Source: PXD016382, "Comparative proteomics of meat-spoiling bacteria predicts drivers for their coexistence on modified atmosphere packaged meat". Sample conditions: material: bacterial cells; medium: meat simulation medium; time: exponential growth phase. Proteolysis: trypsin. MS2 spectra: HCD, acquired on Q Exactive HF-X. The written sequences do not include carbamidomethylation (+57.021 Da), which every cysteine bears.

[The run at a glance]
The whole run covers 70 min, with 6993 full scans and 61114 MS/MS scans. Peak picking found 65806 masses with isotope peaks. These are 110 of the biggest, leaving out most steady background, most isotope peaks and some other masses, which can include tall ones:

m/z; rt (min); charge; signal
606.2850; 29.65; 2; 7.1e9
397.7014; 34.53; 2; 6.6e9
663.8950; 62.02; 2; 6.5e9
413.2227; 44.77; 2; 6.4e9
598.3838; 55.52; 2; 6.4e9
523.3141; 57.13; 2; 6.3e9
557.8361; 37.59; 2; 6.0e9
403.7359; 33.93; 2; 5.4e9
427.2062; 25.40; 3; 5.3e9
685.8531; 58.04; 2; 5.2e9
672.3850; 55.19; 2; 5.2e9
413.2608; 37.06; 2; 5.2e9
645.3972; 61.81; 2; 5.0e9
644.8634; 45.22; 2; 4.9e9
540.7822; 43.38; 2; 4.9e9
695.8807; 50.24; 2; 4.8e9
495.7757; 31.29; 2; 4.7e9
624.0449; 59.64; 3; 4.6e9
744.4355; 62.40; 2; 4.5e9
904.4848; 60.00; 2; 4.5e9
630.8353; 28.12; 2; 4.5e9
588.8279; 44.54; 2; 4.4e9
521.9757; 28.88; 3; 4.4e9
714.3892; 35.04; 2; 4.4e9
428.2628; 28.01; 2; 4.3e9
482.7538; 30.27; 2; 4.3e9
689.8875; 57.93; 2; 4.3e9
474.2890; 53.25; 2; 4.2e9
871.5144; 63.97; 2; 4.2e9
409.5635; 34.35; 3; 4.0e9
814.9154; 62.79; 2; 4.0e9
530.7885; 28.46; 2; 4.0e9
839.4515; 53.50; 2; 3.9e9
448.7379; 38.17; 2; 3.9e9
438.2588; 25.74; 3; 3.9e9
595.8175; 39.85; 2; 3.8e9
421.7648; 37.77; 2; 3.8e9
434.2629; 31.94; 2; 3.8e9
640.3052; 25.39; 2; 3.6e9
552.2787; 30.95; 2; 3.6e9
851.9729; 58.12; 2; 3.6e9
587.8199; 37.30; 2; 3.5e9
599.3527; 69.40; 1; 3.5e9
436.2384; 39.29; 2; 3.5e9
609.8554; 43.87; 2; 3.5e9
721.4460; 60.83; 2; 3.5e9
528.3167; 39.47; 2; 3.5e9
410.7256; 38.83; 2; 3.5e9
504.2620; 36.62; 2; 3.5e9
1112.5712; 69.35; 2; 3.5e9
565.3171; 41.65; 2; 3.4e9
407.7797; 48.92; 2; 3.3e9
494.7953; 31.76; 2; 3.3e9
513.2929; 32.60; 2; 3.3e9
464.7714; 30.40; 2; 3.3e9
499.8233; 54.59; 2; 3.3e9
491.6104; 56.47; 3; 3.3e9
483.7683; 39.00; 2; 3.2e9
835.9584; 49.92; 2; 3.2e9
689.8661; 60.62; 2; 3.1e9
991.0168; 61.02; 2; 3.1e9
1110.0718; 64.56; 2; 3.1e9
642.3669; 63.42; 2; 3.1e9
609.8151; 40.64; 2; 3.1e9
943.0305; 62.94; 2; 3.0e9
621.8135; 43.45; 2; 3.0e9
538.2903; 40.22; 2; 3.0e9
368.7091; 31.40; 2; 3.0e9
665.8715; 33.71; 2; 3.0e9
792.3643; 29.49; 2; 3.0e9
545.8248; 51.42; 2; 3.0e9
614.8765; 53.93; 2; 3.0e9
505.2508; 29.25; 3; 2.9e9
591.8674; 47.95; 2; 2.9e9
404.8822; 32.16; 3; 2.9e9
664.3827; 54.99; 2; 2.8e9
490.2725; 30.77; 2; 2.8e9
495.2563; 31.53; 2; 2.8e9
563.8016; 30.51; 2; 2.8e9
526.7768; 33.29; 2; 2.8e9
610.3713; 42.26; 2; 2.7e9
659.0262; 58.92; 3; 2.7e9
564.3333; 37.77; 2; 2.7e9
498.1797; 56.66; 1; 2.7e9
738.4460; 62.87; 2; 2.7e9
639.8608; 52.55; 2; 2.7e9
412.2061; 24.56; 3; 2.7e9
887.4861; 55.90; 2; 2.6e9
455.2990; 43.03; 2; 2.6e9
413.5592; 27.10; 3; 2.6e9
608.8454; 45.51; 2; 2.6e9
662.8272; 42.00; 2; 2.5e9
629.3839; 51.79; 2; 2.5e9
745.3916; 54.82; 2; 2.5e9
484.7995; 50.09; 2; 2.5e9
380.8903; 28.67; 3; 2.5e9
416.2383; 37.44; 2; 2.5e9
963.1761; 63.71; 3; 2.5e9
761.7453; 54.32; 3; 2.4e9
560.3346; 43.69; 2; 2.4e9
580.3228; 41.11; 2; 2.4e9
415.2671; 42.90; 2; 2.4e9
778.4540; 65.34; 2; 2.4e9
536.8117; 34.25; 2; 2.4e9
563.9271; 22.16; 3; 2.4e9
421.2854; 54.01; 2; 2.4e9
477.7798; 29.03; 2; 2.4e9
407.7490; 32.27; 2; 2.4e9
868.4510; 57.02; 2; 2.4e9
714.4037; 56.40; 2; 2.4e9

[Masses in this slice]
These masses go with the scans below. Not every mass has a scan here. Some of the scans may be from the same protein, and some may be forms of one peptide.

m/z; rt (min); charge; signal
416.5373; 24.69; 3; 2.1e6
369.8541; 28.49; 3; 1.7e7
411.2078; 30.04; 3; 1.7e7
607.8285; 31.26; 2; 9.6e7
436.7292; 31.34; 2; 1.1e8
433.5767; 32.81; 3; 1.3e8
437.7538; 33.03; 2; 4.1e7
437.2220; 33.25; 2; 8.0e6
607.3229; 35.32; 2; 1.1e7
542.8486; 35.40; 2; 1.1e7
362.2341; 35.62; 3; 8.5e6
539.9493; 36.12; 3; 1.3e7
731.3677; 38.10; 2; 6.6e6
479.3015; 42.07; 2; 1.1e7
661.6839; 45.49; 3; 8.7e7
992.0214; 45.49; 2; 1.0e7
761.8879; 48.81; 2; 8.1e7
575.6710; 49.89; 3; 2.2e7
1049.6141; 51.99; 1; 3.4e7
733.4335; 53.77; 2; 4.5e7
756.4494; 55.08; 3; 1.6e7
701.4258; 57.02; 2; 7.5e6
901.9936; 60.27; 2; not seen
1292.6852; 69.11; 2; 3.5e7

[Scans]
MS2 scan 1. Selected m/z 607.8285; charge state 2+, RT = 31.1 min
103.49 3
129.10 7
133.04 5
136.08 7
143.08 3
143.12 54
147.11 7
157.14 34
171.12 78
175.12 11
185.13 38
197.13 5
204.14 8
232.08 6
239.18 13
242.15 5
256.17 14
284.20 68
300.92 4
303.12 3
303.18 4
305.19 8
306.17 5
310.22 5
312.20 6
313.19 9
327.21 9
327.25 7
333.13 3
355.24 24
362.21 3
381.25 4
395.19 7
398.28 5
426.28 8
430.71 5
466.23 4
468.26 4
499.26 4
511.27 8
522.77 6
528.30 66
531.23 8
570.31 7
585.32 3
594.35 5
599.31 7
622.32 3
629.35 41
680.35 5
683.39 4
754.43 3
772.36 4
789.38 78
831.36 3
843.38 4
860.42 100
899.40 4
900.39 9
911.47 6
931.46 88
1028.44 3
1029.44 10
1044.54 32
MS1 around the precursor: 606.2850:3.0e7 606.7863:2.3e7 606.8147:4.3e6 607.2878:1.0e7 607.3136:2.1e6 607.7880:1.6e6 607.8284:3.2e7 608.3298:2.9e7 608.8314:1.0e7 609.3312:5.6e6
Peptide candidates:
1. AVLAACTPQQR 99%
Labelled peaks:
y7: 860.42
y8: 931.46
y6: 789.38
b2: 171.12
b3: 284.20
y4: 528.30
a2: 143.12
y5: 629.35
LA internal: 185.13
LA-CO internal: 157.14
y9: 1044.54
b4: 355.24
LAA internal: 256.17
y1: 175.12
b5: 426.28
y4-NH3: 511.27
prec-NH3(2+): 599.31
a4: 327.25
y6(2+): 395.19
y9(2+): 522.77
AC internal: 232.08
a5: 398.28
y7(2+): 430.71
y5-H2O(2+): 306.17
immonium C(cam): 133.04
y7-NH3: 843.38
y2: 303.18
y8(2+): 466.23
y6-NH3: 772.36
AA internal: 143.08
ACT internal: 333.13
AAC internal: 303.12

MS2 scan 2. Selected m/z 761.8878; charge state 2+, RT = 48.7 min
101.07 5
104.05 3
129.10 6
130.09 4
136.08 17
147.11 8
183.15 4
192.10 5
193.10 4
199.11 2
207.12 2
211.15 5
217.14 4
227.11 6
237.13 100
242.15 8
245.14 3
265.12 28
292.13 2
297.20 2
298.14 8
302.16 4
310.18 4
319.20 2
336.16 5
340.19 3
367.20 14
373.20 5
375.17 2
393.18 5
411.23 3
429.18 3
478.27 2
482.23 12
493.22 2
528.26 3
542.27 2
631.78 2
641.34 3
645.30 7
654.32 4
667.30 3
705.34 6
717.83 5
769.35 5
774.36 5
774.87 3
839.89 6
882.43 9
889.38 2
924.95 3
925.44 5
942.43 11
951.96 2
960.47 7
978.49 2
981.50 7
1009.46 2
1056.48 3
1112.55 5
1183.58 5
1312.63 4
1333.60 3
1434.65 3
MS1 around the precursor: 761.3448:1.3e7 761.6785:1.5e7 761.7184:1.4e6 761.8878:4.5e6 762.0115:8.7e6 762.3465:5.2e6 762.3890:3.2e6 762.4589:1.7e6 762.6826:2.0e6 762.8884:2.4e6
Peptide candidates:
1. LPEAMVIDGYDTAK 99%
Labelled peaks:
immonium Y: 136.08
y8: 882.43
y1: 147.11
PEA internal: 298.14
y9: 981.50
y1-H2O: 129.10
y13(2+): 705.34
y11: 1183.58
y7: 769.35
b2: 211.15
y10: 1112.55
y6: 654.32
y12: 1312.63
a2: 183.15
y1-NH3: 130.09
AMV internal: 302.16
PEAM internal: 429.18
b4: 411.23
b3: 340.19
immonium M: 104.05
PEAMV internal: 528.26
b6: 641.34
b5: 542.27
y3: 319.20

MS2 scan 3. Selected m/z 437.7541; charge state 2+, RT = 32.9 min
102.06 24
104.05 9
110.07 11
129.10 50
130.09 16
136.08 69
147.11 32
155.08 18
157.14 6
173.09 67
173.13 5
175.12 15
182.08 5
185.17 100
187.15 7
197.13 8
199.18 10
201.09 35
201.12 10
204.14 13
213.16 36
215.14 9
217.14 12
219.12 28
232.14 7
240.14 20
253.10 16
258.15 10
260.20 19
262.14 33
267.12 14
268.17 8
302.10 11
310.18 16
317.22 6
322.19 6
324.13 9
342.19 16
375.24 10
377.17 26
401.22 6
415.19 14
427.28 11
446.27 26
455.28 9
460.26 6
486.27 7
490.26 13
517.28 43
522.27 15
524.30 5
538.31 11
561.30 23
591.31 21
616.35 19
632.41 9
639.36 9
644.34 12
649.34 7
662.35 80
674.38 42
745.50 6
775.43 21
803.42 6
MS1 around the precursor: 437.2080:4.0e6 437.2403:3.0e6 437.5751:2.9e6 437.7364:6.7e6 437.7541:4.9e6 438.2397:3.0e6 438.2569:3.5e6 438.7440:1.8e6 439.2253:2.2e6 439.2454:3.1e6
Peptide candidates:
1. VLATIDDK 99%
Labelled peaks:
a2: 185.17
y6: 662.35
y1-H2O: 129.10
b2: 213.16
y2: 262.14
y1: 147.11
y3: 377.17
y5: 591.31
y7: 775.43
y1-NH3: 130.09
y4: 490.26
y6-H2O: 644.34
Apparently also in the isolation window: GSLVGVEGR [z=2] - y1 175.12, y2 232.14, b3 258.15, y4 460.26, y5 517.28, y6 616.35

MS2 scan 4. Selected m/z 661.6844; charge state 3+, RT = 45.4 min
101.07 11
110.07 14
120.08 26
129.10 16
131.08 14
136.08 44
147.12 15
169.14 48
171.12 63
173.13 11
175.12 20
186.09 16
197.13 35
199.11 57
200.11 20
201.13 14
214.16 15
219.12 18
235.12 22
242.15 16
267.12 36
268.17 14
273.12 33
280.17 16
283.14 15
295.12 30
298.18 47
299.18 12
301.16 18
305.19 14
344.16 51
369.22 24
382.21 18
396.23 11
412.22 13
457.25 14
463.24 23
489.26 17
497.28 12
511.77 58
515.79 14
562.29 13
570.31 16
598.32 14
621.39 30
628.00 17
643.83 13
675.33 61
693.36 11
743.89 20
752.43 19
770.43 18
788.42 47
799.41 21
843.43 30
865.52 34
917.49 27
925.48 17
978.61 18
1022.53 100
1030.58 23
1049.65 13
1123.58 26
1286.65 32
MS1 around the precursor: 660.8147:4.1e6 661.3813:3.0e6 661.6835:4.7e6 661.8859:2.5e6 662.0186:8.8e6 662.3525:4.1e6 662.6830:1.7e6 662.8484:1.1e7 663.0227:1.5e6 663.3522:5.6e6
Peptide candidates:
1. TPVAQTVYTPHLGEWQR 99%
Labelled peaks:
y8: 1022.53
a2: 171.12
y5: 675.33
y8(2+): 511.77
b2: 199.11
PV-CO internal: 169.14
b3: 298.18
y6: 788.42
immonium Y: 136.08
PV internal: 197.13
y10: 1286.65
y14(2+): 843.43
y9: 1123.58
b4: 369.22
y7(2+): 463.24
PH internal: 235.12
y13-NH3(2+): 799.41
y1: 175.12
y12(2+): 743.89
AQ internal: 200.11
AQT internal: 301.16
y7: 925.48
y3: 489.26
y16(3+): 628.00
b3-H2O: 280.17
AQT-H2O internal: 283.14
TV internal: 201.13
PVA internal: 268.17
immonium H: 110.07
y10(2+): 643.83
y9(2+): 562.29
b5: 497.28
TV-CO internal: 173.13
immonium Q: 101.07
y11(2+): 693.36
PVAQ internal: 396.23

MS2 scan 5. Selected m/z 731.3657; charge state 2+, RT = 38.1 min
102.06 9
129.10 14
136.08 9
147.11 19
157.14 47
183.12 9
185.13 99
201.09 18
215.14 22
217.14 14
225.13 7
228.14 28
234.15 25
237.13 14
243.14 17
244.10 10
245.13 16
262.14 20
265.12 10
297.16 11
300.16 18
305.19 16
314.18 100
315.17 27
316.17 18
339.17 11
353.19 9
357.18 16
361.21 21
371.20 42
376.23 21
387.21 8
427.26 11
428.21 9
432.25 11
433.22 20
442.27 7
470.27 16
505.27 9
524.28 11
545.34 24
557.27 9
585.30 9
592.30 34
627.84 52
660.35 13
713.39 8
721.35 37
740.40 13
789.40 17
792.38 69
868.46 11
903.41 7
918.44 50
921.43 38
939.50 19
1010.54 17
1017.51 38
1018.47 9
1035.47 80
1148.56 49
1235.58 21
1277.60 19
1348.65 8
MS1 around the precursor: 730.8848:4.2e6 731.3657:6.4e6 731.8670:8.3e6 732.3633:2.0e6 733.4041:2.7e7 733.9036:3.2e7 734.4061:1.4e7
Peptide candidates:
1. LAELNEAESEAASK 99%
Labelled peaks:
b3: 314.18
b2: 185.13
y10: 1035.47
y8: 792.38
y11: 1148.56
a2: 157.14
y9: 921.43
y7: 721.35
y6: 592.30
y2: 234.15
EL-CO internal: 215.14
y4: 376.23
y12: 1277.60
y1: 147.11
AE internal: 201.09
EL internal: 243.14
y3: 305.19
ELN internal: 357.18
y1-H2O: 129.10
b4: 427.26
ELN-H2O internal: 339.17
b5-NH3: 524.28
NE internal: 244.10
immonium E: 102.06
y5: 505.27
y13: 1348.65
EL-H2O internal: 225.13
y9-H2O: 903.41
Apparently also in the isolation window: LNSMVEENISGNR [z=2] - b2 228.14, b3 315.17, y4 433.22, y6 660.35, y7 789.40, y8 918.44, y9 1017.51, y11 1235.58

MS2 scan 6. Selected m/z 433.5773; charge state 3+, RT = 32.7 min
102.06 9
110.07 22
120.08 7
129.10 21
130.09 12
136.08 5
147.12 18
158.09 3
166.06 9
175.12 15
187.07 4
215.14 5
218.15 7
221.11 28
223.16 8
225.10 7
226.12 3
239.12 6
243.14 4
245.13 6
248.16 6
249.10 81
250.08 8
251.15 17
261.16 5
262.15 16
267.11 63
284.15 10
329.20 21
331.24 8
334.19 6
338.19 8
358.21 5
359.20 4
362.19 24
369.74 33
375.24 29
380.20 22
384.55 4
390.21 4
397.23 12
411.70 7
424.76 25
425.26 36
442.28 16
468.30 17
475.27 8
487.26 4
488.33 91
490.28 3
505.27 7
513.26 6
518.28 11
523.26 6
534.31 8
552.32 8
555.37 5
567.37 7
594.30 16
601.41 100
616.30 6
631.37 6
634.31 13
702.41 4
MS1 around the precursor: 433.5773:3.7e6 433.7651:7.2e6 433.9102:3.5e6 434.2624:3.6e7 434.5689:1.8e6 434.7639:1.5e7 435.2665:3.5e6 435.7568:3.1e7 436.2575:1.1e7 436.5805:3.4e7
Peptide candidates:
1. LSHLTIEEQTK 90%
Labelled peaks:
immonium H: 110.07
y1-H2O: 129.10
y1: 147.12
y5: 634.31
y1-NH3: 130.09
immonium E: 102.06
b5-H2O: 534.31
b5: 552.32
b3: 338.19
y4: 505.27
y5-H2O: 616.30
y2: 248.16
y3-H2O: 358.21
y4-H2O: 487.26
y3-NH3: 359.20
Apparently also in the isolation window: EHILLSR [z=2] - y1 175.12, y2 262.15, b2 267.11, y3 375.24, b3 380.20, y4 488.33, y5 601.41

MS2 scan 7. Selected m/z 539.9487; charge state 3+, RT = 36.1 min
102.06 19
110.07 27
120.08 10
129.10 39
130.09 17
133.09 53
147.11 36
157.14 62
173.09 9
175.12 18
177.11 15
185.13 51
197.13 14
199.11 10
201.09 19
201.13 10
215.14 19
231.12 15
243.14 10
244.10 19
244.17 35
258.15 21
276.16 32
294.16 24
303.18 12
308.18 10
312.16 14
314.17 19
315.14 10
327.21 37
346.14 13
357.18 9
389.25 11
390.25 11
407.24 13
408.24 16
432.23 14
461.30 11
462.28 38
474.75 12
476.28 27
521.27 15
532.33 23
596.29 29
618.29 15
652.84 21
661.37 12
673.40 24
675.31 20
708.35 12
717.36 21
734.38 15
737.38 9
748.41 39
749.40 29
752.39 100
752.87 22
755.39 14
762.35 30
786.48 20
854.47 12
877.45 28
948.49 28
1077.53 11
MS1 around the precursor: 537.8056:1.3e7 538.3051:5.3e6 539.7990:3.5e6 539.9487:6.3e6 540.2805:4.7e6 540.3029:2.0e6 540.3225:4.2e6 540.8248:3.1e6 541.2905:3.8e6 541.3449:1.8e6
Compared with scan 5, the neutral mass is about 156.11 Da heavier. Recurring here: scan 5's b2 and b3. Moved by the same mass: that scan's y2 to 390.25 (y3 here), y4 to 532.33 (y5 here), y5 to 661.37 (y6 here), y6 to 748.41 (y7 here), y7 to 877.45 (y8 here).
Peptide candidates:
1. LAELNEAESEAASKR 99%
Labelled peaks:
a2: 157.14
b2: 185.13
y7: 748.41
y11(2+): 596.29
y9: 948.49
y8: 877.45
y5: 532.33
y14(2+): 752.87
y12(2+): 652.84
y13(2+): 717.36
immonium E: 102.06
b3: 314.17
y1: 175.12
y9(2+): 474.75
y13-H2O(2+): 708.35
y6: 661.37
y3: 390.25
y10: 1077.53
NEA internal: 315.14
ELN internal: 357.18

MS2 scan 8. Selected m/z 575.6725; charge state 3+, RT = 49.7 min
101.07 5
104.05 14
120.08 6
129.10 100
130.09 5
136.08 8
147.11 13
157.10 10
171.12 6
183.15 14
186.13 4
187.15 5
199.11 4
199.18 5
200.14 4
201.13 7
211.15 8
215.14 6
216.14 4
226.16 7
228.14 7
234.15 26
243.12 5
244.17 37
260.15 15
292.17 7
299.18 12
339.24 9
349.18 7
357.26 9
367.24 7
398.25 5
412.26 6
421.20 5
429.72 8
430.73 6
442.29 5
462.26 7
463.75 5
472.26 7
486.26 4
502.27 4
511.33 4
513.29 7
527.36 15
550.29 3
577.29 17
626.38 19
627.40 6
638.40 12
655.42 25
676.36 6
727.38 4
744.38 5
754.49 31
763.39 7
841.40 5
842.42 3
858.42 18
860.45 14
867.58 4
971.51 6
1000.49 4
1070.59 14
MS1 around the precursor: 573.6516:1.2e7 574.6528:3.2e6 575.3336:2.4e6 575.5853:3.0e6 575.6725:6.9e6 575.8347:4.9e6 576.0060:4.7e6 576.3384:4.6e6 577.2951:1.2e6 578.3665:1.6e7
Peptide candidates:
1. MKELNQNIVQGILPK 99%
Labelled peaks:
y1-H2O: 129.10
y2: 244.17
y7: 754.49
y6: 655.42
b7: 858.42
y5: 527.36
b2: 260.15
immonium M: 104.05
b9: 1070.59
y1: 147.11
y6-NH3: 638.40
QGI internal: 299.18
y3: 357.26
y3-H2O: 339.24
b7(2+): 429.72
y2-H2O: 226.16
b8: 971.51
QGIL internal: 412.26
b12-NH3(2+): 676.36
b2-NH3: 243.12
b7-NH3: 841.40
IVQG internal: 398.25
b7-NH3(2+): 421.20
immonium Q: 101.07
y1-NH3: 130.09
b6: 744.38
b4: 502.27
y8: 867.58
b8(2+): 486.26
Apparently also in the isolation window: GVMKPIPTLYKPLPSVDIDSK [z=4] - b2 157.10, y2 234.15, y3 349.18, y4 462.26, y5 577.29, b6 626.38, y7 763.39, y8 860.45

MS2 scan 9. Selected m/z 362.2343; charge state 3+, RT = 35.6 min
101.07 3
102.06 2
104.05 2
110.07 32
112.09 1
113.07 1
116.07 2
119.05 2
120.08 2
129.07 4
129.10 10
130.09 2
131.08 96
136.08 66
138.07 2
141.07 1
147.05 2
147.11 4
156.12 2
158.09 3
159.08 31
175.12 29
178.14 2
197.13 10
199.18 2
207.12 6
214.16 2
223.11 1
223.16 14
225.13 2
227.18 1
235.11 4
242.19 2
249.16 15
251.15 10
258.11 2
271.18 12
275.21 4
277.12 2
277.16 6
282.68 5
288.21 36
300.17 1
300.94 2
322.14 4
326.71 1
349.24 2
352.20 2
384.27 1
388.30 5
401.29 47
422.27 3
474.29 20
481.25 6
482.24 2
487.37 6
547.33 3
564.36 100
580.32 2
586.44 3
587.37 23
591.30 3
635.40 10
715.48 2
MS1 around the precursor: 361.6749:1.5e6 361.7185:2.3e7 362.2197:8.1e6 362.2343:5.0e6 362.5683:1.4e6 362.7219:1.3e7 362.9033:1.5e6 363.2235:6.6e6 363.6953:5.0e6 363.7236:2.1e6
Peptide candidates:
1. QLGAEVVLKK 90%
Labelled peaks:
a3: 271.18
y1-H2O: 129.10
b5-H2O: 481.25
y4: 487.37
y3: 388.30
y1: 147.11
y2: 275.21
a1: 101.07
y5: 586.44
y8(2+): 422.27
immonium E: 102.06
y6-H2O(2+): 349.24
b2-NH3: 225.13
y1-NH3: 130.09
b6-H2O: 580.32
b4-H2O: 352.20
y6: 715.48
a2: 214.16

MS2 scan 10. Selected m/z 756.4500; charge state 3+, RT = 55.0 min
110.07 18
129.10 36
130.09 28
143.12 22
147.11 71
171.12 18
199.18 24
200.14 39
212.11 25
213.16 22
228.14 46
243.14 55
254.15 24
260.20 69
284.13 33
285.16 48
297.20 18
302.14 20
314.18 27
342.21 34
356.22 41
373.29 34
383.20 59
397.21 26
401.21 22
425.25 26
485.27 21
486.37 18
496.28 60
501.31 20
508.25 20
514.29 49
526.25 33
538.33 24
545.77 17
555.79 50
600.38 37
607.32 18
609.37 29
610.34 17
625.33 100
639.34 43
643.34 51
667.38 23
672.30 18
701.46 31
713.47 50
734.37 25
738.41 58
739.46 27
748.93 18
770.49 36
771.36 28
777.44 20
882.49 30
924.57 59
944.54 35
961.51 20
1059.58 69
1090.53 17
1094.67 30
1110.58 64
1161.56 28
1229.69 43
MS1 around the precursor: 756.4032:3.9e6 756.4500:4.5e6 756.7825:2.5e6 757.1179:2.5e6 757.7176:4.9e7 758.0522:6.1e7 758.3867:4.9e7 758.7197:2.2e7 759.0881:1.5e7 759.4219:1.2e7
Peptide candidates:
1. KATTVVIGPGLGLDDQSQLILK selected as M+1 99%
Labelled peaks:
y1: 147.11
y2: 260.20
y9: 1059.58
b10: 924.57
b7: 713.47
GLG internal: 228.14
y11: 1229.69
b2: 200.14
b6: 600.38
b8: 770.49
y1-H2O: 129.10
y3: 373.29
y6: 701.46
b12: 1094.67
y1-NH3: 130.09
GPG internal: 212.11
b5: 501.31
y15(2+): 777.44
y4: 486.37
y14(2+): 748.93

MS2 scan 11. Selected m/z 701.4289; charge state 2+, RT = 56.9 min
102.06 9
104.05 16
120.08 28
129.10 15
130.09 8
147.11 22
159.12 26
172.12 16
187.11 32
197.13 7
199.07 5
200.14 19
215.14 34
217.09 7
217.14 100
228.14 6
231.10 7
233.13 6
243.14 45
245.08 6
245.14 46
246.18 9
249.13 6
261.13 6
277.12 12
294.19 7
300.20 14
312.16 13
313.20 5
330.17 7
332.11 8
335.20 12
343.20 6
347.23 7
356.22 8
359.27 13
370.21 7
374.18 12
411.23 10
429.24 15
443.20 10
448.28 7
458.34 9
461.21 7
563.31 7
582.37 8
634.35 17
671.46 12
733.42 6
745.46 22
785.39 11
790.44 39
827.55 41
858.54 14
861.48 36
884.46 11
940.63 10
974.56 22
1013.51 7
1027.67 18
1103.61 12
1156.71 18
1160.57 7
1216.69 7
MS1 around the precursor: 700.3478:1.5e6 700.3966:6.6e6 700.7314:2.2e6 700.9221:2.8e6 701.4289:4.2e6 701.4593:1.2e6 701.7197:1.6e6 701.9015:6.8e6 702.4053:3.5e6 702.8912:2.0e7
Peptide candidates:
1. MLESLGVNVVLVK selected as M+1 90%
Labelled peaks:
a2: 217.14
b2: 245.14
y8: 827.55
y1: 147.11
y10: 1027.67
y11: 1156.71
immonium M: 104.05
y1-H2O: 129.10
y3: 359.27
LES-H2O internal: 312.16
b3: 374.18
y6: 671.46
y9: 940.63
b4-H2O: 443.20
y4: 458.34
y2: 246.18
immonium E: 102.06
y1-NH3: 130.09
LES internal: 330.17
b4: 461.21
GVNV internal: 370.21

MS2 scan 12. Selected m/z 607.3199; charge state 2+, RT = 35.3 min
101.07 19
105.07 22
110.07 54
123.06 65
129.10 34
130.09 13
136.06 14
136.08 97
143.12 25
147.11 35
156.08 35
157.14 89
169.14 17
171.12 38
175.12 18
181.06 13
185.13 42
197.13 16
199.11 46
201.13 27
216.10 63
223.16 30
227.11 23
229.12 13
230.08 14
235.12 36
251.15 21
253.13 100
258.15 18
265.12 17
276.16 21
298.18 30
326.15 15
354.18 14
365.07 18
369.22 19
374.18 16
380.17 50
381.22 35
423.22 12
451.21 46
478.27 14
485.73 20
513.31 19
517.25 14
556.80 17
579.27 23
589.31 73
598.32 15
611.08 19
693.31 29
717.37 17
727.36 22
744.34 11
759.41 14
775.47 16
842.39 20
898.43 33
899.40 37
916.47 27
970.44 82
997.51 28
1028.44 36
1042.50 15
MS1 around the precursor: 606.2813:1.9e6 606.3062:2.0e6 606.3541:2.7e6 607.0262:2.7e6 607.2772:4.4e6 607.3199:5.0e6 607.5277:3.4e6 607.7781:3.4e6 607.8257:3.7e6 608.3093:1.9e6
Compared with scan 4, this peptide measures about 769.41 Da lighter. The peaks in common include scan 4's b2, b3 and b4. Shifted by that mass: that scan's y9 to 354.18 (y3 here), y10 to 517.25 (y4 here).
Peptide candidates:
1. TPVAQTVYTPH 99%
Labelled peaks:
y2: 253.13
immonium Y: 136.08
immonium H: 110.07
b2: 199.11
a2: 171.12
y2-H2O: 235.12
y1: 156.08
b3: 298.18
y8: 916.47
b4: 369.22
immonium Q: 101.07
y6: 717.37
y10(2+): 556.80
y4: 517.25
y3: 354.18
y7(2+): 423.22

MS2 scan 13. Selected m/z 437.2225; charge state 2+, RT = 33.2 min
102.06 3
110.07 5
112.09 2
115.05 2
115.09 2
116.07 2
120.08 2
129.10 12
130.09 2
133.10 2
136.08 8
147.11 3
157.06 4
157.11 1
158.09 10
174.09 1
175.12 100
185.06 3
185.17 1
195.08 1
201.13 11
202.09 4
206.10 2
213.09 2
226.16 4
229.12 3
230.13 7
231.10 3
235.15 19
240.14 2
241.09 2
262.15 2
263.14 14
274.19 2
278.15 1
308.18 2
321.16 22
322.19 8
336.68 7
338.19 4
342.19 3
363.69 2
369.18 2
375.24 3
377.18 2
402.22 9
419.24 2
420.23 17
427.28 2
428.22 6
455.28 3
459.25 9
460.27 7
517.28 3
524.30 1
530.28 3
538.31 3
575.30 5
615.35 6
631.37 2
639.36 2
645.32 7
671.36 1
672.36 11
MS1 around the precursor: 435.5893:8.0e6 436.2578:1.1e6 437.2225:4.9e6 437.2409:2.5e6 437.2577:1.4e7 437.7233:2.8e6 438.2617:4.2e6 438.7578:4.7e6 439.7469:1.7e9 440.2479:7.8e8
Peptide candidates:
1. EEGVHFR 40%
2. DLN[Deamidated]AHFR 25%
3. SNPDWVR 15%
More than one peptide fits the precursor and some of the fragments.
Labelled peaks (first sequence):
y1: 175.12
y1-NH3: 158.09
y3: 459.25
y2: 322.19
prec-H2O(2+): 428.22
y5: 615.35
immonium H: 110.07
a2: 231.10
a1: 102.06
immonium R-NH3: 112.09
b2-H2O: 241.09
immonium F: 120.08
y5(2+): 308.18
y6-H2O(2+): 363.69
y1-H2O: 157.11

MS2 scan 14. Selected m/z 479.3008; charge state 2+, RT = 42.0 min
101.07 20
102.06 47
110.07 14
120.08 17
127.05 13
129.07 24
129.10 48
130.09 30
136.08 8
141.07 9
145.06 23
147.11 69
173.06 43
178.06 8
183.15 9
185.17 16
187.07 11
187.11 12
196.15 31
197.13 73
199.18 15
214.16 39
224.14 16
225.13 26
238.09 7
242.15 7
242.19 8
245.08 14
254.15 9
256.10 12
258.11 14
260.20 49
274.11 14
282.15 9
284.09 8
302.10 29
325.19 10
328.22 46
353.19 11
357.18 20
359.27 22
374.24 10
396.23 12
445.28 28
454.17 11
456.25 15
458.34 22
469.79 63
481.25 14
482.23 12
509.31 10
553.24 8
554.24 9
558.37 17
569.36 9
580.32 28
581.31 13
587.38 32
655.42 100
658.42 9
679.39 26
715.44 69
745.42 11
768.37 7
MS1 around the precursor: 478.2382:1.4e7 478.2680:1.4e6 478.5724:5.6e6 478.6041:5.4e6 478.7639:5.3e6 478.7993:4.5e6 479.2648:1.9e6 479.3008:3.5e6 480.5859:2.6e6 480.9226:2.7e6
Peptide candidates:
1. QLGAEVVLK selected as M+1 99%
Labelled peaks:
y7: 715.44
y1: 147.11
prec-H2O(2+): 469.79
y2: 260.20
y1-H2O: 129.10
immonium E: 102.06
a2: 214.16
y5: 587.38
y1-NH3: 130.09
b6-H2O: 580.32
b2-NH3: 225.13
b7-H2O: 679.39
GA internal: 129.07
y4: 458.34
y3: 359.27
GAEV internal: 357.18
a1: 101.07
b2-H2O: 224.14
b5-H2O: 481.25
GAE internal: 258.11
b5-NH3: 482.23
b4-NH3: 353.19
b3-NH3: 282.15
y6: 658.42
y2-H2O: 242.19
b2: 242.15

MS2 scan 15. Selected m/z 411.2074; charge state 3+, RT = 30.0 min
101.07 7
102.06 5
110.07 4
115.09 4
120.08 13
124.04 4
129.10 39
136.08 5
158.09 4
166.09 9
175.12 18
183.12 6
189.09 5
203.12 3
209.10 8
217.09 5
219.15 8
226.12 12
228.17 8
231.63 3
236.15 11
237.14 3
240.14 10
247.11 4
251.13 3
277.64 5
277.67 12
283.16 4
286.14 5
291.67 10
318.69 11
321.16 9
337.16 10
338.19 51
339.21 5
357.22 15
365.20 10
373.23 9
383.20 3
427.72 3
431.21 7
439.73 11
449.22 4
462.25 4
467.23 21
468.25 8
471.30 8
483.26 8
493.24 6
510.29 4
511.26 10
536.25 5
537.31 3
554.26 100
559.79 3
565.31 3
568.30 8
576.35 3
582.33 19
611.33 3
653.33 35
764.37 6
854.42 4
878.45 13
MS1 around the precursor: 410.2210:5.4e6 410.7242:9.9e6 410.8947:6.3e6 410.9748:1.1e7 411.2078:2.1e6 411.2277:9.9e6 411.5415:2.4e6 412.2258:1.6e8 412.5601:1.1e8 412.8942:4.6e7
Peptide candidates:
1. VFMDQTHPTR 90%
Labelled peaks:
y1: 175.12
immonium F: 120.08
y3: 373.23
a2: 219.15
immonium Q: 101.07
y8(2+): 493.24
immonium H: 110.07
y1-NH3: 158.09
y7: 854.42
y4: 510.29
y5: 611.33
y7(2+): 427.72

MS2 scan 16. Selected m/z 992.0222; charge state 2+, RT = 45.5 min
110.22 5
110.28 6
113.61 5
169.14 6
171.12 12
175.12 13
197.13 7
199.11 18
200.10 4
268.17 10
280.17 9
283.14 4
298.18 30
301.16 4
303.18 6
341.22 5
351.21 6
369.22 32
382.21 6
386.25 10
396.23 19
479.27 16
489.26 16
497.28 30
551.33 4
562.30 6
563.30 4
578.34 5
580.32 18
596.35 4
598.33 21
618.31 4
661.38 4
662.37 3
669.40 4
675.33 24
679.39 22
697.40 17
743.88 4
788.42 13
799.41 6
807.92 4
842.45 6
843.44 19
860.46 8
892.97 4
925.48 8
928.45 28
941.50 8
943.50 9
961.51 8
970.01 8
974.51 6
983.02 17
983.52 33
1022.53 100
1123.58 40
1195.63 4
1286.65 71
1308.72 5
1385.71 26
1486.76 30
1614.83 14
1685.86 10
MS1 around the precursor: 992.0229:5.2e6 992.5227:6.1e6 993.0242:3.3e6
Same neutral mass as scan 4, at another charge and at about the same time. The peaks in common include that scan's y5, y6, y7, y8, y9, y10, y12(2+) and y14(2+).
Peptide candidates:
1. TPVAQTVYTPHLGEWQR 99%
Labelled peaks:
y8: 1022.53
y10: 1286.65
y9: 1123.58
prec-NH3(2+): 983.52
b4: 369.22
b5: 497.28
y12: 1486.76
b3: 298.18
y11: 1385.71
y5: 675.33
b7-H2O: 679.39
b6: 598.33
PVAQ internal: 396.23
y14(2+): 843.44
b2: 199.11
b6-H2O: 580.32
prec-H2O(2+): 983.02
b7: 697.40
b5-H2O: 479.27
y3: 489.26
y13: 1614.83
y6: 788.42
y1: 175.12
a2: 171.12
y14: 1685.86
PVA internal: 268.17
b3-H2O: 280.17
b9-H2O: 943.50
y16(2+): 941.50
y7: 925.48
b9: 961.51
b8: 860.46
PV internal: 197.13
b8-H2O: 842.45
y13-NH3(2+): 799.41
b4-H2O: 351.21
PV-CO internal: 169.14
y2: 303.18
b12: 1308.72
a4: 341.22
AQT internal: 301.16
a7: 669.40
AQT-H2O internal: 283.14
y15(2+): 892.97
PVAQTV internal: 596.35
y12(2+): 743.88
y13(2+): 807.92
b11: 1195.63
y4: 618.31
AQ internal: 200.10

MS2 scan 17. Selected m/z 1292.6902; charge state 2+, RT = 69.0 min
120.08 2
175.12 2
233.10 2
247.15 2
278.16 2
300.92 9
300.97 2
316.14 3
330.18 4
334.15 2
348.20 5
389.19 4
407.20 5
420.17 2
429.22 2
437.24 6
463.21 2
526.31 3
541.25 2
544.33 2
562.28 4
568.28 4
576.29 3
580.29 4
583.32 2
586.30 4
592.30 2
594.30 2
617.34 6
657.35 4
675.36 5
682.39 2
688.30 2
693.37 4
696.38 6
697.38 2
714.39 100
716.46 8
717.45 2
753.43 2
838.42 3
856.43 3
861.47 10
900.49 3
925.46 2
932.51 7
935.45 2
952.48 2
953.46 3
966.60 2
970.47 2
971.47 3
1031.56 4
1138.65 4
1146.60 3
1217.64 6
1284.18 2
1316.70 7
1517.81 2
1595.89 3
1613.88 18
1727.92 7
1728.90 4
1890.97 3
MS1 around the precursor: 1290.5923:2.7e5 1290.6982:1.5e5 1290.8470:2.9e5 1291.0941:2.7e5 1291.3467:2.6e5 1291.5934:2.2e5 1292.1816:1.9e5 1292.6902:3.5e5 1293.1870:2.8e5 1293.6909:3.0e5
Peptide candidates:
1. FVTMTLYNPSIVADVAFPPIEMK selected as M+1 90%
Labelled peaks:
y6: 714.39
y15: 1613.88
y7: 861.47
y12: 1316.70
y8: 932.51
y16: 1727.92
y5: 617.34
y6-H2O: 696.38
PPIE internal: 437.24
y11: 1217.64
b3: 348.20
b6-H2O: 675.36
y3: 407.20
b3-H2O: 330.18
b6: 693.37
y9: 1031.56
b5-H2O: 562.28
y3-H2O: 389.19
PPIEM internal: 568.28
b5: 580.29
b7-H2O: 838.42
b8-NH3: 953.46
y17: 1890.97
TMT-H2O internal: 316.14
y15-H2O: 1595.89
b7: 856.43
b8 M+1: 971.47
y10: 1146.60
immonium F: 120.08
b8-H2O: 952.48
b8: 970.47
TMT internal: 334.15
b2: 247.15
PSIVAD internal: 583.32
y6-NH3: 697.38
y2: 278.16
TM internal: 233.10

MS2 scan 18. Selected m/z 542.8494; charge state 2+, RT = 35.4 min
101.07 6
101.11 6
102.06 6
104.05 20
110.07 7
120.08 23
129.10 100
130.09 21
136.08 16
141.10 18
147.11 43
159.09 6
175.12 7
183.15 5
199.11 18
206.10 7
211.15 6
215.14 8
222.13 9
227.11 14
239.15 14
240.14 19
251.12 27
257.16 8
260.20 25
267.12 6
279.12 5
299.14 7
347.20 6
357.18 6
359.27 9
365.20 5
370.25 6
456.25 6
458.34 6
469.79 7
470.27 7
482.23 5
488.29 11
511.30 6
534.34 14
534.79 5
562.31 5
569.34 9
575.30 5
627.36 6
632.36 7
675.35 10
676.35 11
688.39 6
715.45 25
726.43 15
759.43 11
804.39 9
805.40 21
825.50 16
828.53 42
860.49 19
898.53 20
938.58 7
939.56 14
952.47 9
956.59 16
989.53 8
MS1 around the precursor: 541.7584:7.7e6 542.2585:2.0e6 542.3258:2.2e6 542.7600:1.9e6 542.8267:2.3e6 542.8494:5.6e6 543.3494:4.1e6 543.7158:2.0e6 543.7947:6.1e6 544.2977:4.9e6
Peptide candidates:
1. KQLGAEVVLK 99%
Labelled peaks:
y1-H2O: 129.10
y1: 147.11
y8: 828.53
y2: 260.20
y7: 715.45
y1-NH3: 130.09
b2-NH3: 240.14
b8: 825.50
y9: 956.59
b7: 726.43
prec-NH3(2+): 534.34
b2-H2O: 239.15
y9-NH3: 939.56
y3: 359.27
b2: 257.16
b9(2+): 469.79
b9: 938.58
a1: 101.11
y4: 458.34
immonium Q: 101.07
b6: 627.36
GAEV internal: 357.18
b3: 370.25
immonium E: 102.06

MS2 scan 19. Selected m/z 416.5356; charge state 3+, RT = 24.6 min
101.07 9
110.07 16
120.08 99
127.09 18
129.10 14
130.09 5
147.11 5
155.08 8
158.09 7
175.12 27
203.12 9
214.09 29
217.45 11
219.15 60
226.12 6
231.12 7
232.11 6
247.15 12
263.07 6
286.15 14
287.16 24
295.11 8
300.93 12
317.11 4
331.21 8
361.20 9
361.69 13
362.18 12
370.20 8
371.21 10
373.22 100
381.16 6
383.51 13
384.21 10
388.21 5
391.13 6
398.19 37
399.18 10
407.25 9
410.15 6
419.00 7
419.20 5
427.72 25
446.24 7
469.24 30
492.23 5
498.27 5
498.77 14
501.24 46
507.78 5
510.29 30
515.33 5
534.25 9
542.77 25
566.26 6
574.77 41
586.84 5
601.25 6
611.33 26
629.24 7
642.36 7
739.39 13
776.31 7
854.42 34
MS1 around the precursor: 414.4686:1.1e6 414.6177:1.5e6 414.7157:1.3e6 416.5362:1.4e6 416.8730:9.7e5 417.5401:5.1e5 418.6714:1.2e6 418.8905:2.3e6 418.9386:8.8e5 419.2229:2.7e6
Relative to scan 15, this peptide measures about 15.98 Da heavier. Shared peaks include scan 15's y1, y3, y4, y5, y7 and y7(2+). Shifted by that mass, divided by the ion's charge: scan 15's y8(2+) to 501.24.
Peptide candidates:
1. VFM[Oxidation]DQTHPTR 90%
Labelled peaks:
y3: 373.22
immonium F: 120.08
a2: 219.15
y8(2+): 501.24
y9(2+): 574.77
y7: 854.42
y4: 510.29
y8-CH4SO(2+): 469.24
y1: 175.12
y5: 611.33
y9-CH4SO(2+): 542.77
y7(2+): 427.72
immonium H: 110.07
y6: 739.39
y6-NH3(2+): 361.69
y9(3+): 383.51
b2: 247.15
immonium Q: 101.07
y6-H2O(2+): 361.20
y6(2+): 370.20
FM[Oxidation] internal: 295.11
y1-NH3: 158.09
y9-NH3(2+): 566.26
M[Oxidation]D internal: 263.07
M[Oxidation]DQ internal: 391.13
y7-NH3(2+): 419.20
y8-H2O(2+): 492.23

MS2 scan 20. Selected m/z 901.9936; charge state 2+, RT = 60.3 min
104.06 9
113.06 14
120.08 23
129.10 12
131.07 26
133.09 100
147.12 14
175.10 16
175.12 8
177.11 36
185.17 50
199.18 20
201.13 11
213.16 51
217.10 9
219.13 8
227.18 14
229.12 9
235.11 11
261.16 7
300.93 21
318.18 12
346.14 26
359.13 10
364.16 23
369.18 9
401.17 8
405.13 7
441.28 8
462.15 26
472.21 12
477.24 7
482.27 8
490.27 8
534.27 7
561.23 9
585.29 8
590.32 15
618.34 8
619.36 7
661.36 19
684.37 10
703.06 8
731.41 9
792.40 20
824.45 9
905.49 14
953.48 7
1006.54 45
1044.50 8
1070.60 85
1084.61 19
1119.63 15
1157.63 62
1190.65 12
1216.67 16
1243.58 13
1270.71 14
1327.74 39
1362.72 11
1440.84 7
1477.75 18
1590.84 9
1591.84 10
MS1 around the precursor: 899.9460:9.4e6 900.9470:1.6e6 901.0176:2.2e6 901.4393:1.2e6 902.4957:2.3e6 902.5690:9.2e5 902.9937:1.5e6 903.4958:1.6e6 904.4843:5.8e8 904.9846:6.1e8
Peptide candidates:
1. LVIDGDAITLMASENLK 99%
Labelled peaks:
b2: 213.16
a2: 185.17
y9: 1006.54
y7: 792.40
y6: 661.36
y14: 1477.75
y5: 590.32
y10: 1119.63
y8: 905.49
y1: 147.12
y1-H2O: 129.10
y13: 1362.72
b7: 684.37
y15 M+1: 1591.84
DGDA internal: 359.13
immonium M: 104.06
y15: 1590.84
IDGD internal: 401.17
b4: 441.28

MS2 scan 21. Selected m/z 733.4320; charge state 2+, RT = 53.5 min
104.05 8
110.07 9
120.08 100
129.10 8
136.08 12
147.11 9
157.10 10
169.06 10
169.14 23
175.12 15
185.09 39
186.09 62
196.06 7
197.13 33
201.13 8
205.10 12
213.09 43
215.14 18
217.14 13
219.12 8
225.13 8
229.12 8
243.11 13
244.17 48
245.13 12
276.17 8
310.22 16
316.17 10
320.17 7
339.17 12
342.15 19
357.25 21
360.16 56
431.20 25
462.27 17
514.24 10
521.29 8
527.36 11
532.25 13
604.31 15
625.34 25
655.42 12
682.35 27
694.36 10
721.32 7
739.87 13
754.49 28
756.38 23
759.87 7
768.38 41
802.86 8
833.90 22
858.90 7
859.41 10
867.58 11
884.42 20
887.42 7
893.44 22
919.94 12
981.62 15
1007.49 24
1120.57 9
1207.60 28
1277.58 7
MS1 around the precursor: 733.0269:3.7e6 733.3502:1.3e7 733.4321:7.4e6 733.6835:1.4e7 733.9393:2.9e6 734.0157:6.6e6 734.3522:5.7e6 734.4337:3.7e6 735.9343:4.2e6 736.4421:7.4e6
Compared with scan 8, this peptide measures about 259.15 Da lighter. Recurring here: that scan's y1, y2, y3, y5, y6, y7 and y8.
Peptide candidates:
1. ELNQNIVQGILPK 99%
Labelled peaks:
y2: 244.17
y7: 754.49
y3: 357.25
a2: 215.14
y9: 981.62
y6: 655.42
b3-H2O: 339.17
y5: 527.36
y8: 867.58
b6-H2O: 694.36
y1: 147.11
b2-H2O: 225.13
y1-H2O: 129.10

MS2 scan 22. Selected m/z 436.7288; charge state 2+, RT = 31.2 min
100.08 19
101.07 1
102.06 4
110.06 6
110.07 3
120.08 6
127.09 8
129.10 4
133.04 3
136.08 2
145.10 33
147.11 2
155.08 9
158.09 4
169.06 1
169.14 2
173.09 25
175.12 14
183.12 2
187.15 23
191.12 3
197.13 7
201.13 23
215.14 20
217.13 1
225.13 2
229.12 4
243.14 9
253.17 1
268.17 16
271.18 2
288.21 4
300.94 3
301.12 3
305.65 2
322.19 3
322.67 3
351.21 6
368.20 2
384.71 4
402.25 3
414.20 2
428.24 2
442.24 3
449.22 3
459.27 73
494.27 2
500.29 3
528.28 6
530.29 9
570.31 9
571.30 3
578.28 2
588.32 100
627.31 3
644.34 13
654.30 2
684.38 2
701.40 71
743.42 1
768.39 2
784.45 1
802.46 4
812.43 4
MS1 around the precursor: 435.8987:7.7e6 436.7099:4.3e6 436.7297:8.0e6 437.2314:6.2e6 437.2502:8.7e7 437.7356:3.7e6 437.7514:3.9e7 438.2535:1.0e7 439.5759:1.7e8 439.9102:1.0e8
Peptide candidates:
1. DLNAHFR 90%
Labelled peaks:
a2: 201.13
y1: 175.12
y5: 644.34
y4: 530.29
immonium F: 120.08
y1-NH3: 158.09
b2: 229.12
y2: 322.19
y5(2+): 322.67
y5-NH3: 627.31
immonium H: 110.07
b4: 414.20

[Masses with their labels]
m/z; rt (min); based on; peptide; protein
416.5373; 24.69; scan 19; VFM[Oxidation]DQTHPTR; DUF979 domain-containing protein (A0A2R7ZTM1)
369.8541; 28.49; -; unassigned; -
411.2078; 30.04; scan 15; VFMDQTHPTR; DUF979 domain-containing protein (A0A2R7ZTM1)
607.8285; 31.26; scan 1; AVLAACTPQQR; nnrD
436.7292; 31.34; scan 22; DLNAHFR; nnrD
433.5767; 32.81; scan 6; LSHLTIEEQTK; nnrD
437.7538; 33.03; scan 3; VLATIDDK; pdxT
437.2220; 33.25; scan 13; EEGVHFR (only a guess); -
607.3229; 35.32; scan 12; TPVAQTVYTPH; nnrD
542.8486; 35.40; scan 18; KQLGAEVVLK; nnrD
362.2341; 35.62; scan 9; QLGAEVVLKK; nnrD
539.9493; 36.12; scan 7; LAELNEAESEAASKR; DUF979 domain-containing protein (A0A2R7ZTM1)
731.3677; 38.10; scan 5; LAELNEAESEAASK; DUF979 domain-containing protein (A0A2R7ZTM1)
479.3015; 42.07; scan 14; QLGAEVVLK selected as M+1; nnrD
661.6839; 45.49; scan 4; TPVAQTVYTPHLGEWQR; nnrD
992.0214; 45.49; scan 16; TPVAQTVYTPHLGEWQR; nnrD
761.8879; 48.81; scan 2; LPEAMVIDGYDTAK; a variant or close relative of nnrD
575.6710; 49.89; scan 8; MKELNQNIVQGILPK; nnrD
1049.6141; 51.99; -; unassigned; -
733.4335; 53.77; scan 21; ELNQNIVQGILPK; nnrD
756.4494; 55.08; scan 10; KATTVVIGPGLGLDDQSQLILK selected as M+1; nnrD
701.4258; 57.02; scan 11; MLESLGVNVVLVK selected as M+1; -
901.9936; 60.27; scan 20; LVIDGDAITLMASENLK; nnrD
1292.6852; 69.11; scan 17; FVTMTLYNPSIVADVAFPPIEMK selected as M+1; gpmI

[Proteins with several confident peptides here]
- Scans 1, 2, 4, 6, 8, 9, 10, 12, 14, 16, 18, 20, 21 and 22: 13 peptides of ADP-dependent (S)-NAD(P)H-hydrate dehydratase (nnrD, A0AAW8RDM8) or of its close relatives.
- Scans 5, 7, 15 and 19: 3 peptides of DUF979 domain-containing protein (CKN69_03565, A0A2R7ZTM1). These scans cover residues 27-36 and 82-96 of its 307 residues.